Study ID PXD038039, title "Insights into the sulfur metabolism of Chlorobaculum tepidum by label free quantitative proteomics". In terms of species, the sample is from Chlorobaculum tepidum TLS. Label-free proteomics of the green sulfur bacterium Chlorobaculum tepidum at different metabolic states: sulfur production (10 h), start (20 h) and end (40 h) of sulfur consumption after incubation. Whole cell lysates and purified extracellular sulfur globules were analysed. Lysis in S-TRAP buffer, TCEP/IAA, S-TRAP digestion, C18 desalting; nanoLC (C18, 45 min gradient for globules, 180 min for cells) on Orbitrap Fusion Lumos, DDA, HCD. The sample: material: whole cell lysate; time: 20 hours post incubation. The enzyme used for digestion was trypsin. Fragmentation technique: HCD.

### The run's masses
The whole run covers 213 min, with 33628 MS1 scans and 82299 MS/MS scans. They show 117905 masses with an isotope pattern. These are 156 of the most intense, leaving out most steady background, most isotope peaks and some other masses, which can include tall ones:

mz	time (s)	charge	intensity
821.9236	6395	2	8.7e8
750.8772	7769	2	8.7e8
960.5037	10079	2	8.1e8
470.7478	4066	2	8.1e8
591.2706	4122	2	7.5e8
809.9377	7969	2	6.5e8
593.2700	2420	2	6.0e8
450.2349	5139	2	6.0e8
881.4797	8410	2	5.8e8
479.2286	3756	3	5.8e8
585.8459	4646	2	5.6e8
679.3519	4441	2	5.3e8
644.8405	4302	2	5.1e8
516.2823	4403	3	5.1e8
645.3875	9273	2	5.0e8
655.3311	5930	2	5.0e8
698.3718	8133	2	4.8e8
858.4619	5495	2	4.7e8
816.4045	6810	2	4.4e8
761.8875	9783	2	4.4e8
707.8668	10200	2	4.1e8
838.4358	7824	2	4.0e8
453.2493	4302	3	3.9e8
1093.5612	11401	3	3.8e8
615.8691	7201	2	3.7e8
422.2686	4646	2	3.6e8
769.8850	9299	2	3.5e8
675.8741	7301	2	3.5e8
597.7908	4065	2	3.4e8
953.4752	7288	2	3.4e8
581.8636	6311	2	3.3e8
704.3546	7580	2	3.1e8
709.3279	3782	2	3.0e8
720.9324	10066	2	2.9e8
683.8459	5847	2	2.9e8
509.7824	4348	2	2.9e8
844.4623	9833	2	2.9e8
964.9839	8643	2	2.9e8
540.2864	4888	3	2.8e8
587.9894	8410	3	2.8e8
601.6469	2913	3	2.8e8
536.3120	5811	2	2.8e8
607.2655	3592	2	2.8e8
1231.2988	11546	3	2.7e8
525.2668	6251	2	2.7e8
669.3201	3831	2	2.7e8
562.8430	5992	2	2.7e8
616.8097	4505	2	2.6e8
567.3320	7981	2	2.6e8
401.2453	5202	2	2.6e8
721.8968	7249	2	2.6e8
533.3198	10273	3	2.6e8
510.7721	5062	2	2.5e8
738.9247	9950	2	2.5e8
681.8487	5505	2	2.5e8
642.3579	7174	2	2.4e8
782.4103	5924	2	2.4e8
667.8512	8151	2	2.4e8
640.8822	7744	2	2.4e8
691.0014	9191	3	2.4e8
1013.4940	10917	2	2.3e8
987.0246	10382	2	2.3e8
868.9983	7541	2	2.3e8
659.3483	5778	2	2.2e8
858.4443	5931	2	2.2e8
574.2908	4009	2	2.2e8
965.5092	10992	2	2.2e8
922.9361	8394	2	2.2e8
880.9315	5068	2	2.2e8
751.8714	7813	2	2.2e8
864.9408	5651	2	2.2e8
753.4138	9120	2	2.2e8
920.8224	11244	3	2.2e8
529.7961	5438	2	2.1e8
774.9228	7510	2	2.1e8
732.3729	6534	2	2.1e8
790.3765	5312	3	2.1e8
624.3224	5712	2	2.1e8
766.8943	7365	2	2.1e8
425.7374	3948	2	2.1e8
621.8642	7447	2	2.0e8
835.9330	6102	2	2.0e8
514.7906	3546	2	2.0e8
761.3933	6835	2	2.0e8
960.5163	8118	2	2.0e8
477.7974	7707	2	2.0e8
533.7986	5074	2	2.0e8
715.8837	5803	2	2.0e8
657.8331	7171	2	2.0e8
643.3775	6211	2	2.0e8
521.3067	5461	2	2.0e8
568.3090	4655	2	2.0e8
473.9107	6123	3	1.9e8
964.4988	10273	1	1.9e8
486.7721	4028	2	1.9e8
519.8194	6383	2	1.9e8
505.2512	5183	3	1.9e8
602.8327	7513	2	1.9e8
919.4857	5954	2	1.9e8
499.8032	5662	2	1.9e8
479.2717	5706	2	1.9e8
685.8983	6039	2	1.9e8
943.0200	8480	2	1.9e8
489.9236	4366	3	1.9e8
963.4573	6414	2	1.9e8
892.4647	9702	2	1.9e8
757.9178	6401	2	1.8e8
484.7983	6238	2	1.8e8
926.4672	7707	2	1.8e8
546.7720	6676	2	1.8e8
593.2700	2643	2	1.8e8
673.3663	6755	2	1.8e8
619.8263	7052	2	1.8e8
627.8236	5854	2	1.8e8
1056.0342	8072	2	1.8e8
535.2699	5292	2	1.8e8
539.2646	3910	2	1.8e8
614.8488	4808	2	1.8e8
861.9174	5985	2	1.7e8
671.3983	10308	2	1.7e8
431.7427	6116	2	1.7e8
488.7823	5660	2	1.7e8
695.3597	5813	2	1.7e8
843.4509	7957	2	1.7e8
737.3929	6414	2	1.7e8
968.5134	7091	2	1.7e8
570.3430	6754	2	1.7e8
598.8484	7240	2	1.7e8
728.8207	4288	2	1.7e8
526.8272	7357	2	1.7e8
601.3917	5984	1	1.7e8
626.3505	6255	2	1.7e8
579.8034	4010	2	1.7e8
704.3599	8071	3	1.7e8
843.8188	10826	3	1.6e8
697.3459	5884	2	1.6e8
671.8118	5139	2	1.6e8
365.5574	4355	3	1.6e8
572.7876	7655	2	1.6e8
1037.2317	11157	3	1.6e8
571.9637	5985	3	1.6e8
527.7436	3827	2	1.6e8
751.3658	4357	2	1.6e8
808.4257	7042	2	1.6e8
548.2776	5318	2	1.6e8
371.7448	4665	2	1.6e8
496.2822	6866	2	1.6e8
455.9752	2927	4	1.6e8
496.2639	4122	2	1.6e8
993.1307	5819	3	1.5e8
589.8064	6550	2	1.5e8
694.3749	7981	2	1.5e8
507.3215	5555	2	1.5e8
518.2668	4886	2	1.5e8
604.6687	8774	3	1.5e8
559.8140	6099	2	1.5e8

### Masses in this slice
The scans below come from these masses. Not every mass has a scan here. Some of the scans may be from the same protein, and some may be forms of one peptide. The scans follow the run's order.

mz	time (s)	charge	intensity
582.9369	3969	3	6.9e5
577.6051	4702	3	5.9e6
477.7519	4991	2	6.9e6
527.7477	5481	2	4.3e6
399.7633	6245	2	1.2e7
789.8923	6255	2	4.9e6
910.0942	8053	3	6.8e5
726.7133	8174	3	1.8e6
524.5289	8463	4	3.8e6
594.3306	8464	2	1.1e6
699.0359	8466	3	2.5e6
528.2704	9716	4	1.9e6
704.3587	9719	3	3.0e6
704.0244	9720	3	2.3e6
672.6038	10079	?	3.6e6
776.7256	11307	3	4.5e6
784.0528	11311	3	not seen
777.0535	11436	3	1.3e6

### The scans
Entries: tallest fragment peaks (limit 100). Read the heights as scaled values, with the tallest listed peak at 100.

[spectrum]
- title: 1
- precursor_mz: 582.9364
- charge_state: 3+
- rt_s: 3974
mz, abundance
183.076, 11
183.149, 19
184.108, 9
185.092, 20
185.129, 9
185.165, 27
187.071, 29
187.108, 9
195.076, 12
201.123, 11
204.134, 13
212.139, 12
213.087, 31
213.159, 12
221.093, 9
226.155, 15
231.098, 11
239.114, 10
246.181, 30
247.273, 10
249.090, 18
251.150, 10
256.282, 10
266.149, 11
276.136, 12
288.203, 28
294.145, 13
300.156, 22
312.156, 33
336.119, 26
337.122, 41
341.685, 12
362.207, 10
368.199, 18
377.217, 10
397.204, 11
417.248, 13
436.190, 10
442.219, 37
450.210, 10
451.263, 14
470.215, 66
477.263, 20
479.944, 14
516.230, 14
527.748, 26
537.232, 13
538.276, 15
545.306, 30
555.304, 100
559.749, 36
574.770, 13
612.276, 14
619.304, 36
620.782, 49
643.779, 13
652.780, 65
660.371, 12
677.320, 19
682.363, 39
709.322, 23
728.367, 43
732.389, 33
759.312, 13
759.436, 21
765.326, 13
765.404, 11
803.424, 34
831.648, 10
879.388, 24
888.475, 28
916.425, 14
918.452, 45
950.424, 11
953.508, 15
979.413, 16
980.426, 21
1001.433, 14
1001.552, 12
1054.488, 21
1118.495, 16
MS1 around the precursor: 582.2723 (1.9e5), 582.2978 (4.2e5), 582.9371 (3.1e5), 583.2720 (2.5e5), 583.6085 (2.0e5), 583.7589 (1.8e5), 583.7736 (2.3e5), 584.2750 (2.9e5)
Candidate: ETVLGESSDM(ox)HQEIR
Posterior probability: 99%
Next best: none
Source protein: Uncharacterized protein (CT1213, Q8KD42)
Annotated peaks:
y2: 288.203
y3: 417.248
y4: 545.306
y5: 682.363
y5++: 341.685
y8++: 516.230
y9: 1118.495
y9++: 559.749
y11++: 652.780
y12++: 709.322
b2: 231.098
y6-CH4SO: 765.404
y9-CH4SO: 1054.488
y9-CH4SO++: 527.748
y11-CH4SO++: 620.782
y11-H2O++: 643.779
y12-CH4SO++: 677.320
b2-H2O: 213.087
b3-H2O: 312.156
internal LGE: 300.156
Further peaks fit a co-eluting peptide: M(ox)TDALSEEVR [z=2] - b2 249.090, y5 619.304, y6 732.389, y7 803.424, y8 918.452

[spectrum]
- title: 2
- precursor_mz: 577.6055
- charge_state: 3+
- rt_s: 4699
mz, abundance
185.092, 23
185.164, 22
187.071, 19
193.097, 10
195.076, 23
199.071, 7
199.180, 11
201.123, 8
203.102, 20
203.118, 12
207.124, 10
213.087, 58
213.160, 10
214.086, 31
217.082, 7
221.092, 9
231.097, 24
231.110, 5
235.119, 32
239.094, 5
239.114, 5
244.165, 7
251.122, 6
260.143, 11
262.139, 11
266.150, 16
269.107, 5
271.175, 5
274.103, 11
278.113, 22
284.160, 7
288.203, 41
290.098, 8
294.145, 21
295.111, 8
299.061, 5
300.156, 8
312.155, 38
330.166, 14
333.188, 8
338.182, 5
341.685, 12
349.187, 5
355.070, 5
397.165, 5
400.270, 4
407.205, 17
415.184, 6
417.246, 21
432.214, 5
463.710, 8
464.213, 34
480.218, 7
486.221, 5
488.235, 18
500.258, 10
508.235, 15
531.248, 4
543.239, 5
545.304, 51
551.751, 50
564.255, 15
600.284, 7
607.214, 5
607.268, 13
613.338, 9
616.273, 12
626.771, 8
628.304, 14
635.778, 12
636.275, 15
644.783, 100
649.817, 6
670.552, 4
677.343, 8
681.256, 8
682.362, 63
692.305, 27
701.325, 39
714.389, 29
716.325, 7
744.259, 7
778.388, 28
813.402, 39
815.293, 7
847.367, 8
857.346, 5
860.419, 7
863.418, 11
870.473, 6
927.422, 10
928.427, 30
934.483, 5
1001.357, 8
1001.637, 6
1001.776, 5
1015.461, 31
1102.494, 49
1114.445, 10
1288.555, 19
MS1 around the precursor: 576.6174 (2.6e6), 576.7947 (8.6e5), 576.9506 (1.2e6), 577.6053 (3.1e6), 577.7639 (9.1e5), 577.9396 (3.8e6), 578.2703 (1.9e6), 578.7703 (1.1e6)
Relative to scan 1, this peptide measures about 15.99 Da lighter. The peaks in common include scan 1's b2, y2, y3, y4, y5 and y5++. Moved by the same mass, divided by the ion's charge: that scan's y8++ to 508.235, y9 to 1102.494, y9++ to 551.751, y11++ to 644.783, y12++ to 701.325.
Candidate: ETVLGESSDMHQEIR
Posterior probability: 99%
Next best: none
Source protein: Uncharacterized protein (CT1213, Q8KD42)
Annotated peaks:
y2: 288.203
y3: 417.246
y4: 545.304
y5: 682.362
y5++: 341.685
y6: 813.402
y6++: 407.205
y7: 928.427
y8: 1015.461
y8++: 508.235
y9: 1102.494
y9++: 551.751
y10++: 616.273
y11: 1288.555
y11++: 644.783
y12++: 701.325
b2: 231.097
b3: 330.166
y2-NH3: 271.175
y9-NH3++: 543.239
y10-H2O++: 607.268
y11-H2O++: 635.778
y11-NH3++: 636.275
b2-H2O: 213.087
b3-H2O: 312.155
a2: 203.102
internal VL-CO: 185.164
internal GE: 187.071
internal ES-H2O: 199.071
internal TV: 201.123
internal VL: 213.160
internal ES: 217.082
internal MH: 269.107
internal GES: 274.103
internal SSD: 290.098
internal LGE: 300.156
internal MHQ: 397.165
Further peaks fit a co-eluting peptide: GYGVTLGNAM(ox)R [z=2] - b2 221.092, b3 278.113, y5 564.255, y6 677.343, y7 778.388, y9 934.483

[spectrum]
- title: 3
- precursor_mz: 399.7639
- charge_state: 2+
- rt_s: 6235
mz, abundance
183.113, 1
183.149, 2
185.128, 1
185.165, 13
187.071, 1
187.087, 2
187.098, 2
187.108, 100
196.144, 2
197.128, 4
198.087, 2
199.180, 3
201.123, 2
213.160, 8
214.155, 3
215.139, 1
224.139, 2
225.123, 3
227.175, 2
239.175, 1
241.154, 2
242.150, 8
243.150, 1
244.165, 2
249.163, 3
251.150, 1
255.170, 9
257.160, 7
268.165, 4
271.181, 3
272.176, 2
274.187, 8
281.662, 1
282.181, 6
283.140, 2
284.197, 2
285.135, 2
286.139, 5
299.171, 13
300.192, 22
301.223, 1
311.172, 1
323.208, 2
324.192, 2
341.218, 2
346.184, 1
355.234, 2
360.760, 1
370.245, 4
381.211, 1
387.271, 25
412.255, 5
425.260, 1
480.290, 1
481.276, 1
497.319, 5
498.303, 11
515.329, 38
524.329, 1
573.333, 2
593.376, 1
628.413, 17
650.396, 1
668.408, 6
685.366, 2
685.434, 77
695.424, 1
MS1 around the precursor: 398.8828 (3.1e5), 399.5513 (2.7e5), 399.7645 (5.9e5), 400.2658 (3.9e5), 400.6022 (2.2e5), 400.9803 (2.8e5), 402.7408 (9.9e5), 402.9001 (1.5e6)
Candidate: LGLQLVR
Posterior probability: 99%
Next best: none
Source protein: Uncharacterized protein (CT1213, Q8KD42)
Annotated peaks:
y2: 274.187
y3: 387.271
y4: 515.329
y5: 628.413
y6: 685.434
b3: 284.197
b4: 412.255
y2-NH3: 257.160
y3-NH3: 370.245
y4-H2O: 497.319
y4-NH3: 498.303
y6-NH3: 668.408
internal LV-CO: 185.165
internal LV: 213.160
internal LQ-CO: 214.155
internal LQ: 242.150
internal GLQ: 299.171
internal QLV: 341.218
internal LQL: 355.234

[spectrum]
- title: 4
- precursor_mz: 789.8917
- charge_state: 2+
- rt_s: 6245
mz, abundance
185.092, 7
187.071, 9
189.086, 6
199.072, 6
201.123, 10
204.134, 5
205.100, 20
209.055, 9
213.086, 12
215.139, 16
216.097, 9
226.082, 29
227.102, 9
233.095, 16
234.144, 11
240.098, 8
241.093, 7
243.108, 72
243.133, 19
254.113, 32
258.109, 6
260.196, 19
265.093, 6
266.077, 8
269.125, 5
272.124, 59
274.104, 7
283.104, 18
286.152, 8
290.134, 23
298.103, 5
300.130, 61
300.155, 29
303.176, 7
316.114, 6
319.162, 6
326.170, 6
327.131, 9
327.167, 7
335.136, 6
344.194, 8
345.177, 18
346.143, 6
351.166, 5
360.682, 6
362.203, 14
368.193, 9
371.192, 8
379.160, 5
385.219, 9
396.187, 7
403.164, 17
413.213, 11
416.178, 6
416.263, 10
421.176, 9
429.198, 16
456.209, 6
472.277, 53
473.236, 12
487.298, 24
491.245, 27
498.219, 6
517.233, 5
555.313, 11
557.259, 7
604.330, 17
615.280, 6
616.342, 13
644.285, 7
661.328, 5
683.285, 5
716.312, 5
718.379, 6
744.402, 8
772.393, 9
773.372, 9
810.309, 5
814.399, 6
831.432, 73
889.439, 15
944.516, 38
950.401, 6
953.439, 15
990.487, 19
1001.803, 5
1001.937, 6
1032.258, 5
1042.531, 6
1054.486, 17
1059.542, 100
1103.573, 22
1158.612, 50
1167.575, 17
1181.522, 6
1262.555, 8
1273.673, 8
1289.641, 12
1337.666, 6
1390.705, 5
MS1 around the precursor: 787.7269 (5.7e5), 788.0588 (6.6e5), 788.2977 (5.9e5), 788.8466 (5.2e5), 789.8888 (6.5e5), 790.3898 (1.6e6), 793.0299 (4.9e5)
Candidate: STTMVDISQEALQR
Posterior probability: 99%
Next best: none
Source protein: Uncharacterized protein (CT1213, Q8KD42)
Annotated peaks:
y2: 303.176
y3: 416.263
y4: 487.298
y5: 616.342
y6: 744.402
y7: 831.432
y8: 944.516
y9: 1059.542
y10: 1158.612
y11: 1289.641
y12: 1390.705
b2: 189.086
b3: 290.134
b4: 421.176
y2-NH3: 286.152
y7-NH3: 814.399
b3-H2O: 272.124
b4-H2O: 403.164
internal MVD: 346.143
internal SQEA: 416.178
Further peaks fit a co-eluting peptide: NQGIITGNYM(ox)PDLK [z=2] - b2 243.108, y2 260.196, b3 300.130, b4 413.213, y4 472.277, y8 953.439, y9 1054.486, y10 1167.575

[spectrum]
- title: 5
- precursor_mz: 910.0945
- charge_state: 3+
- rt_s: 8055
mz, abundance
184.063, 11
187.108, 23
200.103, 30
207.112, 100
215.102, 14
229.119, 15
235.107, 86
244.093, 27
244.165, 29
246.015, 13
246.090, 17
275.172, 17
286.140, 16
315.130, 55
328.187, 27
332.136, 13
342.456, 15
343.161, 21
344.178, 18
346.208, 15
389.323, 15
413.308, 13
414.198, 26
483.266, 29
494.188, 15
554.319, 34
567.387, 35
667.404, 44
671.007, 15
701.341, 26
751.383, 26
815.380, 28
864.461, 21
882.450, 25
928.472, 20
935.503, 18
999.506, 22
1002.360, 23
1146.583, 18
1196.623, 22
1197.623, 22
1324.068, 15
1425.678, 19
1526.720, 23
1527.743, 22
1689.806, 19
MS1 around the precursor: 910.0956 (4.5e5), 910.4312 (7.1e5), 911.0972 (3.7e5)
Candidate: YAAGADVLDVYTNDGGFALNAM(ox)HAGAK
Posterior probability: 90%
Next best: none
Source protein: Uncharacterized protein (CT1213, Q8KD42)
Annotated peaks:
y3: 275.172
y4: 346.208
y5: 483.266
y7: 701.341
y8: 815.380
y9: 928.472
y10: 999.506
y11: 1146.583
b2: 235.107
y8-CH4SO: 751.383
y10-CH4SO: 935.503
y13-CH4SO: 1196.623
y17-CH4SO: 1689.806
a2: 207.112
internal AAG: 200.103
internal GAD: 244.093
internal ADV: 286.140
internal AGAD: 315.130
internal DVL: 328.187
internal GADV: 343.161
internal YTND: 494.188
y13-CH4SO 13C: 1197.623

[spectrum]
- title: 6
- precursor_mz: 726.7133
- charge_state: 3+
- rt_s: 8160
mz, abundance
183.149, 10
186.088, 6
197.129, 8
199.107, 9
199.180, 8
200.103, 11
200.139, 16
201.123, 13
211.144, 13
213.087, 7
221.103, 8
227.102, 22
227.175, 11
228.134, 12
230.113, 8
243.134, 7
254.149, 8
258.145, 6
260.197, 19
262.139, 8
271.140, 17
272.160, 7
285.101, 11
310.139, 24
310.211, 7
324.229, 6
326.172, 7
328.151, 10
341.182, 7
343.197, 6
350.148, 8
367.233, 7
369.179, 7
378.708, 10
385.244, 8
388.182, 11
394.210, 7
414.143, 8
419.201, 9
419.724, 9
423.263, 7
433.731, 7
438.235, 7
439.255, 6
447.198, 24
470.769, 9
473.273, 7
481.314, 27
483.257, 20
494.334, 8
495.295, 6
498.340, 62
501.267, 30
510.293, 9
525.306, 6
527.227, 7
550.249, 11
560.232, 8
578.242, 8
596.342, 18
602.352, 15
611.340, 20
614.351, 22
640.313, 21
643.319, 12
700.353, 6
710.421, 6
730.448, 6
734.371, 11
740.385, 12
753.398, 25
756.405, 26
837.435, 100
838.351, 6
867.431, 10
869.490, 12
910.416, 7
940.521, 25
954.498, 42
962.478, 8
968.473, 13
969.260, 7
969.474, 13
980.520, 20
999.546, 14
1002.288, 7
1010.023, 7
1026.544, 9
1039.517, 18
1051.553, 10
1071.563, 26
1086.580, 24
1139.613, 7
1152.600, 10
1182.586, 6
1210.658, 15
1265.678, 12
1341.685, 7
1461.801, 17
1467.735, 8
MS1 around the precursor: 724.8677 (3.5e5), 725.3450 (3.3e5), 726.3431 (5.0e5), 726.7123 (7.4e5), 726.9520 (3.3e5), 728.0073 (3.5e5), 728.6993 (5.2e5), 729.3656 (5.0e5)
Candidate: AAQPPDHPVLLAMPETSYLK
Posterior probability: 99%
Next best: none
Source protein: Uncharacterized protein (CT1213, Q8KD42)
Annotated peaks:
y2: 260.197
y3: 423.263
y4: 510.293
y5: 611.340
y6: 740.385
y7: 837.435
y8: 968.473
y9: 1039.517
y10: 1152.600
y11: 1265.678
y13: 1461.801
y17++: 954.498
b3: 271.140
b10: 1026.544
b11: 1139.613
b12: 1210.658
b13: 1341.685
y18-NH3++: 1010.023
internal PPD: 310.139
internal PVL: 310.211
internal PET: 328.151
internal PDH: 350.148
internal AQPP: 394.210
internal PPDH: 447.198
internal PVLLA: 494.334
internal PETSY: 578.242
internal PPDHPV: 643.319
y8 13C: 969.474

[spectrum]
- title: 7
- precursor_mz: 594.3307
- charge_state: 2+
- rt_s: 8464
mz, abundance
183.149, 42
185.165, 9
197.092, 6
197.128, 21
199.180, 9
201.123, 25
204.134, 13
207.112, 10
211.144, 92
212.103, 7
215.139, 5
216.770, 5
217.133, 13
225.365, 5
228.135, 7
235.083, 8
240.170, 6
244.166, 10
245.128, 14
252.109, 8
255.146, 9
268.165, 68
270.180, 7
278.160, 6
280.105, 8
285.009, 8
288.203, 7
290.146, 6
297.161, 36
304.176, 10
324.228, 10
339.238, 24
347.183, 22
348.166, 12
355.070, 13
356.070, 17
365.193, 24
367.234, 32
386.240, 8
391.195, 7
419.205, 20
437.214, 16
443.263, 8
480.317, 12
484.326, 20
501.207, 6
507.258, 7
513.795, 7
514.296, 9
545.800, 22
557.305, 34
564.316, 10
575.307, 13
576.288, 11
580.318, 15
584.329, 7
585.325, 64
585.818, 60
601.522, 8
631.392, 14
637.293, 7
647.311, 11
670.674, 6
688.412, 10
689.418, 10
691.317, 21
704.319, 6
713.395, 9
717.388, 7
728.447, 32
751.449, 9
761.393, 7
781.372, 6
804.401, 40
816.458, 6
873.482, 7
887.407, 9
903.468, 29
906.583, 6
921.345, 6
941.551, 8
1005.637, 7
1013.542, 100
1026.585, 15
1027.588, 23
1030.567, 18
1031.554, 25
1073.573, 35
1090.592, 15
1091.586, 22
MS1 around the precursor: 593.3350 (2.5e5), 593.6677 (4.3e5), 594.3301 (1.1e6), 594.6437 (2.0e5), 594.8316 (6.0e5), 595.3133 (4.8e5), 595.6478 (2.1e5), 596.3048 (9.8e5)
Candidate: PGLVIDRFDR
Posterior probability: 99%
Next best: none
Source protein: Uncharacterized protein (CT1213, Q8KD42)
Annotated peaks:
y2: 290.146
y3: 437.214
y9: 1090.592
y9++: 545.800
b3: 268.165
b4: 367.234
b5: 480.317
b7: 751.449
b9: 1013.542
y3-H2O: 419.205
y4-H2O: 575.307
y4-NH3: 576.288
y5-NH3: 691.317
y6-NH3: 804.401
y7-NH3: 903.468
y9-NH3: 1073.573
a3: 240.170
a4: 339.238
precursor-H2O++: 585.325
precursor-NH3++: 585.818
internal GLV: 270.180

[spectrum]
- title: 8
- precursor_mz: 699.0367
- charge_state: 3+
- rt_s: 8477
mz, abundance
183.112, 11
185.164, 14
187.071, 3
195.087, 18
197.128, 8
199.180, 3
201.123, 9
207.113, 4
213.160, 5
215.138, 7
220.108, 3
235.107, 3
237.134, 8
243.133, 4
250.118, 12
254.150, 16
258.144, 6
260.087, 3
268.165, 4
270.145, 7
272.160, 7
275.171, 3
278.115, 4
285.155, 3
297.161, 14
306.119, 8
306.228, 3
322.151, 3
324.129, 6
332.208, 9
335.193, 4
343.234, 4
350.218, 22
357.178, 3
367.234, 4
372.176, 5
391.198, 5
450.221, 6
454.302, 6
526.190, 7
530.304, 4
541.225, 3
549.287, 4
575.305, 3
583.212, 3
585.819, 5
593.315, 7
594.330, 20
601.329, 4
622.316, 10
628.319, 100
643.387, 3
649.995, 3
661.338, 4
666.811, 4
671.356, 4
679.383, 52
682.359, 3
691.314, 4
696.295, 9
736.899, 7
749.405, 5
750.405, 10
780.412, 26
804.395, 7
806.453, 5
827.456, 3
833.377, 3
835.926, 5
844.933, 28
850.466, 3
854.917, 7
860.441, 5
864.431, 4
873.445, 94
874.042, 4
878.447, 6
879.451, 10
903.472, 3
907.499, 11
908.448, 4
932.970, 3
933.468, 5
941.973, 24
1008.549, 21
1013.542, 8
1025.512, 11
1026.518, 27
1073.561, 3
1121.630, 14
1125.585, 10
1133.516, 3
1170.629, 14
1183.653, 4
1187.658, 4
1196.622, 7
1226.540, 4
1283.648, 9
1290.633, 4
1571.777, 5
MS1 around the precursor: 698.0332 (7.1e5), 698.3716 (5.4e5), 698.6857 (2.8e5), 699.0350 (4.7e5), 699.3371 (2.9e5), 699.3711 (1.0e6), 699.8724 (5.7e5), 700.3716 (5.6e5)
Candidate: LVHGESDGLPGLVIDRFDR
Posterior probability: 99%
Next best: none
Source protein: Uncharacterized protein (CT1213, Q8KD42)
Annotated peaks:
y4: 593.315
y4++: 297.161
y10: 1187.658
y10++: 594.330
y12++: 679.383
y13++: 736.899
y14++: 780.412
y15++: 844.933
y16++: 873.445
y17++: 941.973
y17+++: 628.319
y18+++: 661.338
b2: 213.160
b3: 350.218
b9: 908.448
b17++: 903.472
y4-H2O: 575.305
y5-NH3: 691.314
y6-NH3: 804.395
y10-NH3: 1170.629
y10-NH3++: 585.819
y15-H2O++: 835.926
y16-H2O++: 864.431
y17-H2O++: 932.970
y17-NH3++: 933.468
b3-H2O: 332.208
a2: 185.164
internal GE: 187.071
internal HG: 195.087
internal VH: 237.134
internal SDG: 260.087
internal GLP: 268.165
internal HGE-H2O: 306.119
internal HGE: 324.129
internal PGLV: 367.234
Further peaks fit a co-eluting peptide: NYLTTYLNGALR [z=2] - b2 278.115, b3 391.198, y5 530.304, y6 643.387, y7 806.453, y8 907.499, y9 1008.549, y10 1121.630

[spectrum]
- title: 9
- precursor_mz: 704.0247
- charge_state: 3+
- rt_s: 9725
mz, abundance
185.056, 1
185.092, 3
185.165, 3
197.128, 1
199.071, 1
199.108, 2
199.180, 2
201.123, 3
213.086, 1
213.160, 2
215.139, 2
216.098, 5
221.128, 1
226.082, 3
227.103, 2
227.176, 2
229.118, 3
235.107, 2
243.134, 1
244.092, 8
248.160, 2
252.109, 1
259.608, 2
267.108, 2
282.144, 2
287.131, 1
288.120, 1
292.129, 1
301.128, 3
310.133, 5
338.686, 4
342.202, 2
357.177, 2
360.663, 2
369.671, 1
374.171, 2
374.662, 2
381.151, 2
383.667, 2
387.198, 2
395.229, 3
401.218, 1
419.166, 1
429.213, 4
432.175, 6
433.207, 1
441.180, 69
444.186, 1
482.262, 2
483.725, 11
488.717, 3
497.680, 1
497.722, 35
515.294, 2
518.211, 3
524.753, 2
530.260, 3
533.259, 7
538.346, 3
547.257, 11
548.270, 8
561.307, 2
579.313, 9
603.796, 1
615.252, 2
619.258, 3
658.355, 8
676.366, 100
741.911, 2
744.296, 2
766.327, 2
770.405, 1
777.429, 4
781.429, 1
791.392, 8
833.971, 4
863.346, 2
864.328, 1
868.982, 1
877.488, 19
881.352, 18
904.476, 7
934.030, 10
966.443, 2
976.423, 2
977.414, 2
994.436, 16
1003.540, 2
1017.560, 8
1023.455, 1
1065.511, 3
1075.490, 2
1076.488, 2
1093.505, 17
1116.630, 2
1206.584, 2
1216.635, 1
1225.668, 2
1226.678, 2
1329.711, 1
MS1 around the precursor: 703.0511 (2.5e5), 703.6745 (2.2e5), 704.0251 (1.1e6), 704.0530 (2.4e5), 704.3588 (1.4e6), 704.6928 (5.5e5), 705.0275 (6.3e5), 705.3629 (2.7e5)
Candidate: HENHTFDLVILDPPSFTK
Posterior probability: 99%
Next best: none
Source protein: Uncharacterized protein (CT1213, Q8KD42)
Annotated peaks:
y2: 248.160
y3: 395.229
y4: 482.262
y5: 579.313
y6: 676.366
y6++: 338.686
y7: 791.392
y8: 904.476
y9: 1017.560
y10: 1116.630
b2: 267.108
b3: 381.151
b4: 518.211
b4++: 259.608
b5: 619.258
b5++: 310.133
b6: 766.327
b6++: 383.667
b7: 881.352
b7++: 441.180
b8: 994.436
b8++: 497.722
b9: 1093.505
b9++: 547.257
b10: 1206.584
b10++: 603.796
y5-H2O: 561.307
y6-H2O: 658.355
y7-H2O++: 387.198
b5-H2O++: 301.128
b6-H2O++: 374.662
b7-H2O: 863.346
b7-NH3: 864.328
b7-H2O++: 432.175
b8-H2O: 976.423
b8-NH3: 977.414
b8-H2O++: 488.717
b9-H2O: 1075.490
b9-NH3: 1076.488
a8: 966.443
a9: 1065.511
internal PS: 185.092
internal LV-CO: 185.165
internal IL-CO: 199.180
internal DL-CO: 201.123
internal DP: 213.086
internal LV: 213.160
internal IL: 227.176
internal DL: 229.118
internal SF: 235.107
internal NH: 252.109
internal PPS: 282.144
internal ILD: 342.202
internal PPSF: 429.213
internal PSFT: 433.207
internal PPSFT: 530.260
Further peaks fit a co-eluting peptide: NEISLATRPSFLQDILHR [z=3] - b2 244.092, b3 357.177, y4 538.346, y6 781.429, b11 1216.635, y10 1225.668, b12 1329.711

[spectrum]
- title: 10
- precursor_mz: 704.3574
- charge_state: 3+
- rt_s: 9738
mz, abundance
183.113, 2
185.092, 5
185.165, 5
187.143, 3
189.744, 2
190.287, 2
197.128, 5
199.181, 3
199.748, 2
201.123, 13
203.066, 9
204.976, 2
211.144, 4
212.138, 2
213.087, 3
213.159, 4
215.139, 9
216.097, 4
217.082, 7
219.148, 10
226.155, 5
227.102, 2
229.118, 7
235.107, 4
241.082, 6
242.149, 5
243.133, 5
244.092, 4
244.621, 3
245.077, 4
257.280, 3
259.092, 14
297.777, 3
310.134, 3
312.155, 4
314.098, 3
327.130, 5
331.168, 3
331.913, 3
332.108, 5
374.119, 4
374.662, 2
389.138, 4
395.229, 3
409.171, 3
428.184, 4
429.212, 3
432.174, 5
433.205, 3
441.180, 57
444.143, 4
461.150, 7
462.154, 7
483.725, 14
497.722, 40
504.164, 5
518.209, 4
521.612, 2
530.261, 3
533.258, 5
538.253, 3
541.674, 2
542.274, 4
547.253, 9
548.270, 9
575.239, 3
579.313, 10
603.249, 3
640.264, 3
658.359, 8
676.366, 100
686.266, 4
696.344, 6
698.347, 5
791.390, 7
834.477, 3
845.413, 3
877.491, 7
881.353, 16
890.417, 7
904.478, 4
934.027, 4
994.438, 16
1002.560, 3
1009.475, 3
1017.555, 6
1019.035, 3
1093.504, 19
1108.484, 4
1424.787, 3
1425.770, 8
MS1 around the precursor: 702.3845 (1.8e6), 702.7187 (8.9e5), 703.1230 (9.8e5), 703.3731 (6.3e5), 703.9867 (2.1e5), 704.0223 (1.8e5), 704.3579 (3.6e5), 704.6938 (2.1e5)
Candidate: HENHTFDLVILDPPSFTK as its M+1 isotope
Posterior probability: 99%
Next best: none
Source protein: Uncharacterized protein (CT1213, Q8KD42)
Annotated peaks:
y3: 395.229
y5: 579.313
y6: 676.366
y7: 791.390
y8: 904.478
y9: 1017.555
b4: 518.209
b5++: 310.134
b7: 881.353
b7++: 441.180
b8: 994.438
b8++: 497.722
b9: 1093.504
b9++: 547.253
y6-H2O: 658.359
b6-H2O++: 374.662
b7-H2O++: 432.174
b9-H2O++: 538.253
precursor-NH3+++: 698.347
internal PS: 185.092
internal LV-CO: 185.165
internal DL-CO: 201.123
internal DP: 213.087
internal LV: 213.159
internal EN-CO: 216.097
internal DL: 229.118
internal SF: 235.107
internal EN: 244.092
internal PPSF: 429.212
internal PSFT: 433.205
internal PPSFT: 530.261

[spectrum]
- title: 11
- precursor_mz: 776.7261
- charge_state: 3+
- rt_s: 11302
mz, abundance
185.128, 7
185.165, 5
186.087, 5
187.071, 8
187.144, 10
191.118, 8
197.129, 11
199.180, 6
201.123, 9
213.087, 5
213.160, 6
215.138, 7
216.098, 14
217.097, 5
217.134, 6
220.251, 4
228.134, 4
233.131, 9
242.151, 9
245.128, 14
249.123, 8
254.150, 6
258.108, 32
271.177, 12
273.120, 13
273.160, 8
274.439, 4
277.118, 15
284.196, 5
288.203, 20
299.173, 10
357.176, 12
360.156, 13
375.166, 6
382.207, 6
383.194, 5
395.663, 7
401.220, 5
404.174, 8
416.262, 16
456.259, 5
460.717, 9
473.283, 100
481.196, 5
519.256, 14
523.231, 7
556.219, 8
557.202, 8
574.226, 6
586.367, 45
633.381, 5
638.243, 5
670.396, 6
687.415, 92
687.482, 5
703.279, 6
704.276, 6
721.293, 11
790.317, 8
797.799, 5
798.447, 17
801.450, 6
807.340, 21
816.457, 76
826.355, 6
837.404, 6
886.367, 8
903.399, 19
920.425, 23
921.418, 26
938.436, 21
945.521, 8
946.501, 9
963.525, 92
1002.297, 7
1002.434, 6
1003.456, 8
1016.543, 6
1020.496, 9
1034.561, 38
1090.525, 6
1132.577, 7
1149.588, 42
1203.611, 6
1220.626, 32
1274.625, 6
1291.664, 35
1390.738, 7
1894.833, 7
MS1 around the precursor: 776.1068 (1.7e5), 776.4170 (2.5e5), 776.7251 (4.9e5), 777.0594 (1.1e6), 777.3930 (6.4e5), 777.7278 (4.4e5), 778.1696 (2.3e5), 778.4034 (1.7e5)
Candidate: TNGFGNFSIVAADAFETLGQLR
Posterior probability: 99%
Next best: none
Source protein: Uncharacterized protein (CT1213, Q8KD42)
Annotated peaks:
y2: 288.203
y3: 416.262
y4: 473.283
y5: 586.367
y6: 687.415
y7: 816.457
y8: 963.525
y9: 1034.561
y10: 1149.588
y11: 1220.626
y12: 1291.664
y13: 1390.738
b2: 216.098
b3: 273.120
b9: 938.436
y2-NH3: 271.177
y4-NH3: 456.259
y7-H2O: 798.447
y8-H2O: 945.521
y8-NH3: 946.501
y9-H2O: 1016.543
y12-NH3: 1274.625
b6-NH3: 574.226
b7-NH3: 721.293
b8-H2O: 807.340
b9-H2O: 920.425
b9-NH3: 921.418
b11-H2O: 1090.525
internal IV-CO: 185.165
internal GQ: 186.087
internal AD: 187.071
internal TL-CO: 187.144
internal TL-H2O: 197.129
internal SI: 201.123
internal IV: 213.160
internal TL: 215.138
internal QL: 242.151
internal FE-CO: 249.123
internal AAD: 258.108
internal FE: 277.118
internal IVA: 284.196
internal LGQ: 299.173
internal VAAD: 357.176

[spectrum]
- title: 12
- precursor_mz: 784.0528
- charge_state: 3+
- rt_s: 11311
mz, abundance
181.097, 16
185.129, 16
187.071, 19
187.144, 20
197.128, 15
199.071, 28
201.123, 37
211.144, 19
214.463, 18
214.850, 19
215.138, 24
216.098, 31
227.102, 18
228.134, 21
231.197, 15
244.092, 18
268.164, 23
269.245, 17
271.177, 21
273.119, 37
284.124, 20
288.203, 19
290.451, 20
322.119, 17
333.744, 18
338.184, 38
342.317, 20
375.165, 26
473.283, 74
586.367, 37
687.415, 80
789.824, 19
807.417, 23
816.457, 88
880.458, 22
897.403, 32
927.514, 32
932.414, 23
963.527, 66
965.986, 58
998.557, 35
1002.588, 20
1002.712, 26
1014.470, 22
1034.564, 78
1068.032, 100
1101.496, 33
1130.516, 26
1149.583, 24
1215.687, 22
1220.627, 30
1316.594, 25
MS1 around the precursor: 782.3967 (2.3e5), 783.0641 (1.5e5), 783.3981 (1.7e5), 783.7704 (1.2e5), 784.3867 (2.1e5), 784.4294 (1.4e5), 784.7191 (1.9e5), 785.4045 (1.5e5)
Candidate: no peptide assigned

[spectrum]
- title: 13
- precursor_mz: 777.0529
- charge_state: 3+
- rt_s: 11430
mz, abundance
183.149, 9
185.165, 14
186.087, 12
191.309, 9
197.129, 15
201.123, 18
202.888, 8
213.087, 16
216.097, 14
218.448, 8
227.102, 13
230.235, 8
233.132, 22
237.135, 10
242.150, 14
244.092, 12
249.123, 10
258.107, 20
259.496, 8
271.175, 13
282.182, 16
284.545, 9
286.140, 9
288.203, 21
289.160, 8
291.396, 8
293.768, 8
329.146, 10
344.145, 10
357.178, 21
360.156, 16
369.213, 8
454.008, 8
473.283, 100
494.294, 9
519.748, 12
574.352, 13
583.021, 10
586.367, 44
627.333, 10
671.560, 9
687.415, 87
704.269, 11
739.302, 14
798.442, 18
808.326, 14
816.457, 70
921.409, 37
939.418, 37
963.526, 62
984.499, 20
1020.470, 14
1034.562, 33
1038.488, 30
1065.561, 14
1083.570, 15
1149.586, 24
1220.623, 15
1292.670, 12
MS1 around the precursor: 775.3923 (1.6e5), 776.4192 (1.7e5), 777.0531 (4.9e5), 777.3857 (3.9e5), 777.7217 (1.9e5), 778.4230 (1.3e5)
Relative to scan 11, this peptide measures about 0.98 Da heavier. The peaks in common include that scan's y4, y5, y6, y7, y8, y9, y10 and y11. Shifted by that mass: scan 11's b9 to 939.418.
Candidate: TNGFGN(deam)FSIVAADAFETLGQLR
Posterior probability: 60%
Next best: TN(deam)GFGNFSIVAADAFETLGQLR - 35%
Source protein: Uncharacterized protein (CT1213, Q8KD42)
Annotated peaks, taking the likeliest candidate:
y2: 288.203
y4: 473.283
y5: 586.367
y6: 687.415
y7: 816.457
y8: 963.526
y9: 1034.562
y10: 1149.586
y11: 1220.623
b2: 216.097
b7: 739.302
b9: 939.418
b10: 1038.488
y2-NH3: 271.175
y7-H2O: 798.442
b8-H2O: 808.326
b9-H2O: 921.409
b10-H2O: 1020.470
internal GQ: 186.087
internal SI: 201.123
internal QL: 242.150
internal AAD: 258.107
internal AADA: 329.146
internal VAAD: 357.178

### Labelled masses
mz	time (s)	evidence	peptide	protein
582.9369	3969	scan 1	ETVLGESSDM(ox)HQEIR	Uncharacterized protein (Q8KD42)
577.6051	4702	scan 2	ETVLGESSDMHQEIR	Uncharacterized protein (Q8KD42)
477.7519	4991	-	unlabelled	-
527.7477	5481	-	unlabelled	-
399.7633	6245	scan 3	LGLQLVR	Uncharacterized protein (Q8KD42)
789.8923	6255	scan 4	STTMVDISQEALQR	Uncharacterized protein (Q8KD42)
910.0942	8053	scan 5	YAAGADVLDVYTNDGGFALNAM(ox)HAGAK	Uncharacterized protein (Q8KD42)
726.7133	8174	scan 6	AAQPPDHPVLLAMPETSYLK	Uncharacterized protein (Q8KD42)
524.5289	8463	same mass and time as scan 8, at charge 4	LVHGESDGLPGLVIDRFDR	Uncharacterized protein (Q8KD42)
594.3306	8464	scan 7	PGLVIDRFDR	Uncharacterized protein (Q8KD42)
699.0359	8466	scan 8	LVHGESDGLPGLVIDRFDR	Uncharacterized protein (Q8KD42)
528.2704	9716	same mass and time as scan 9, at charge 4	HENHTFDLVILDPPSFTK	Uncharacterized protein (Q8KD42)
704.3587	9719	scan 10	HENHTFDLVILDPPSFTK as its M+1 isotope	Uncharacterized protein (Q8KD42)
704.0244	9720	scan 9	HENHTFDLVILDPPSFTK	Uncharacterized protein (Q8KD42)
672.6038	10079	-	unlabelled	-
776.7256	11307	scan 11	TNGFGNFSIVAADAFETLGQLR	Uncharacterized protein (Q8KD42)
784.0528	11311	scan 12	unlabelled	-
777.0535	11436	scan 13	TNGFGN(deam)FSIVAADAFETLGQLR (site uncertain)	Uncharacterized protein (Q8KD42)

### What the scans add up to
- Scans 1, 2, 3, 4, 5, 6, 7, 8, 9, 10, 11 and 13: 9 peptides of Uncharacterized protein (CT1213, Q8KD42). These scans cover residues 102-120, 170-184, 216-256, 263-302, 320-326 and 366-385 of its 394 residues.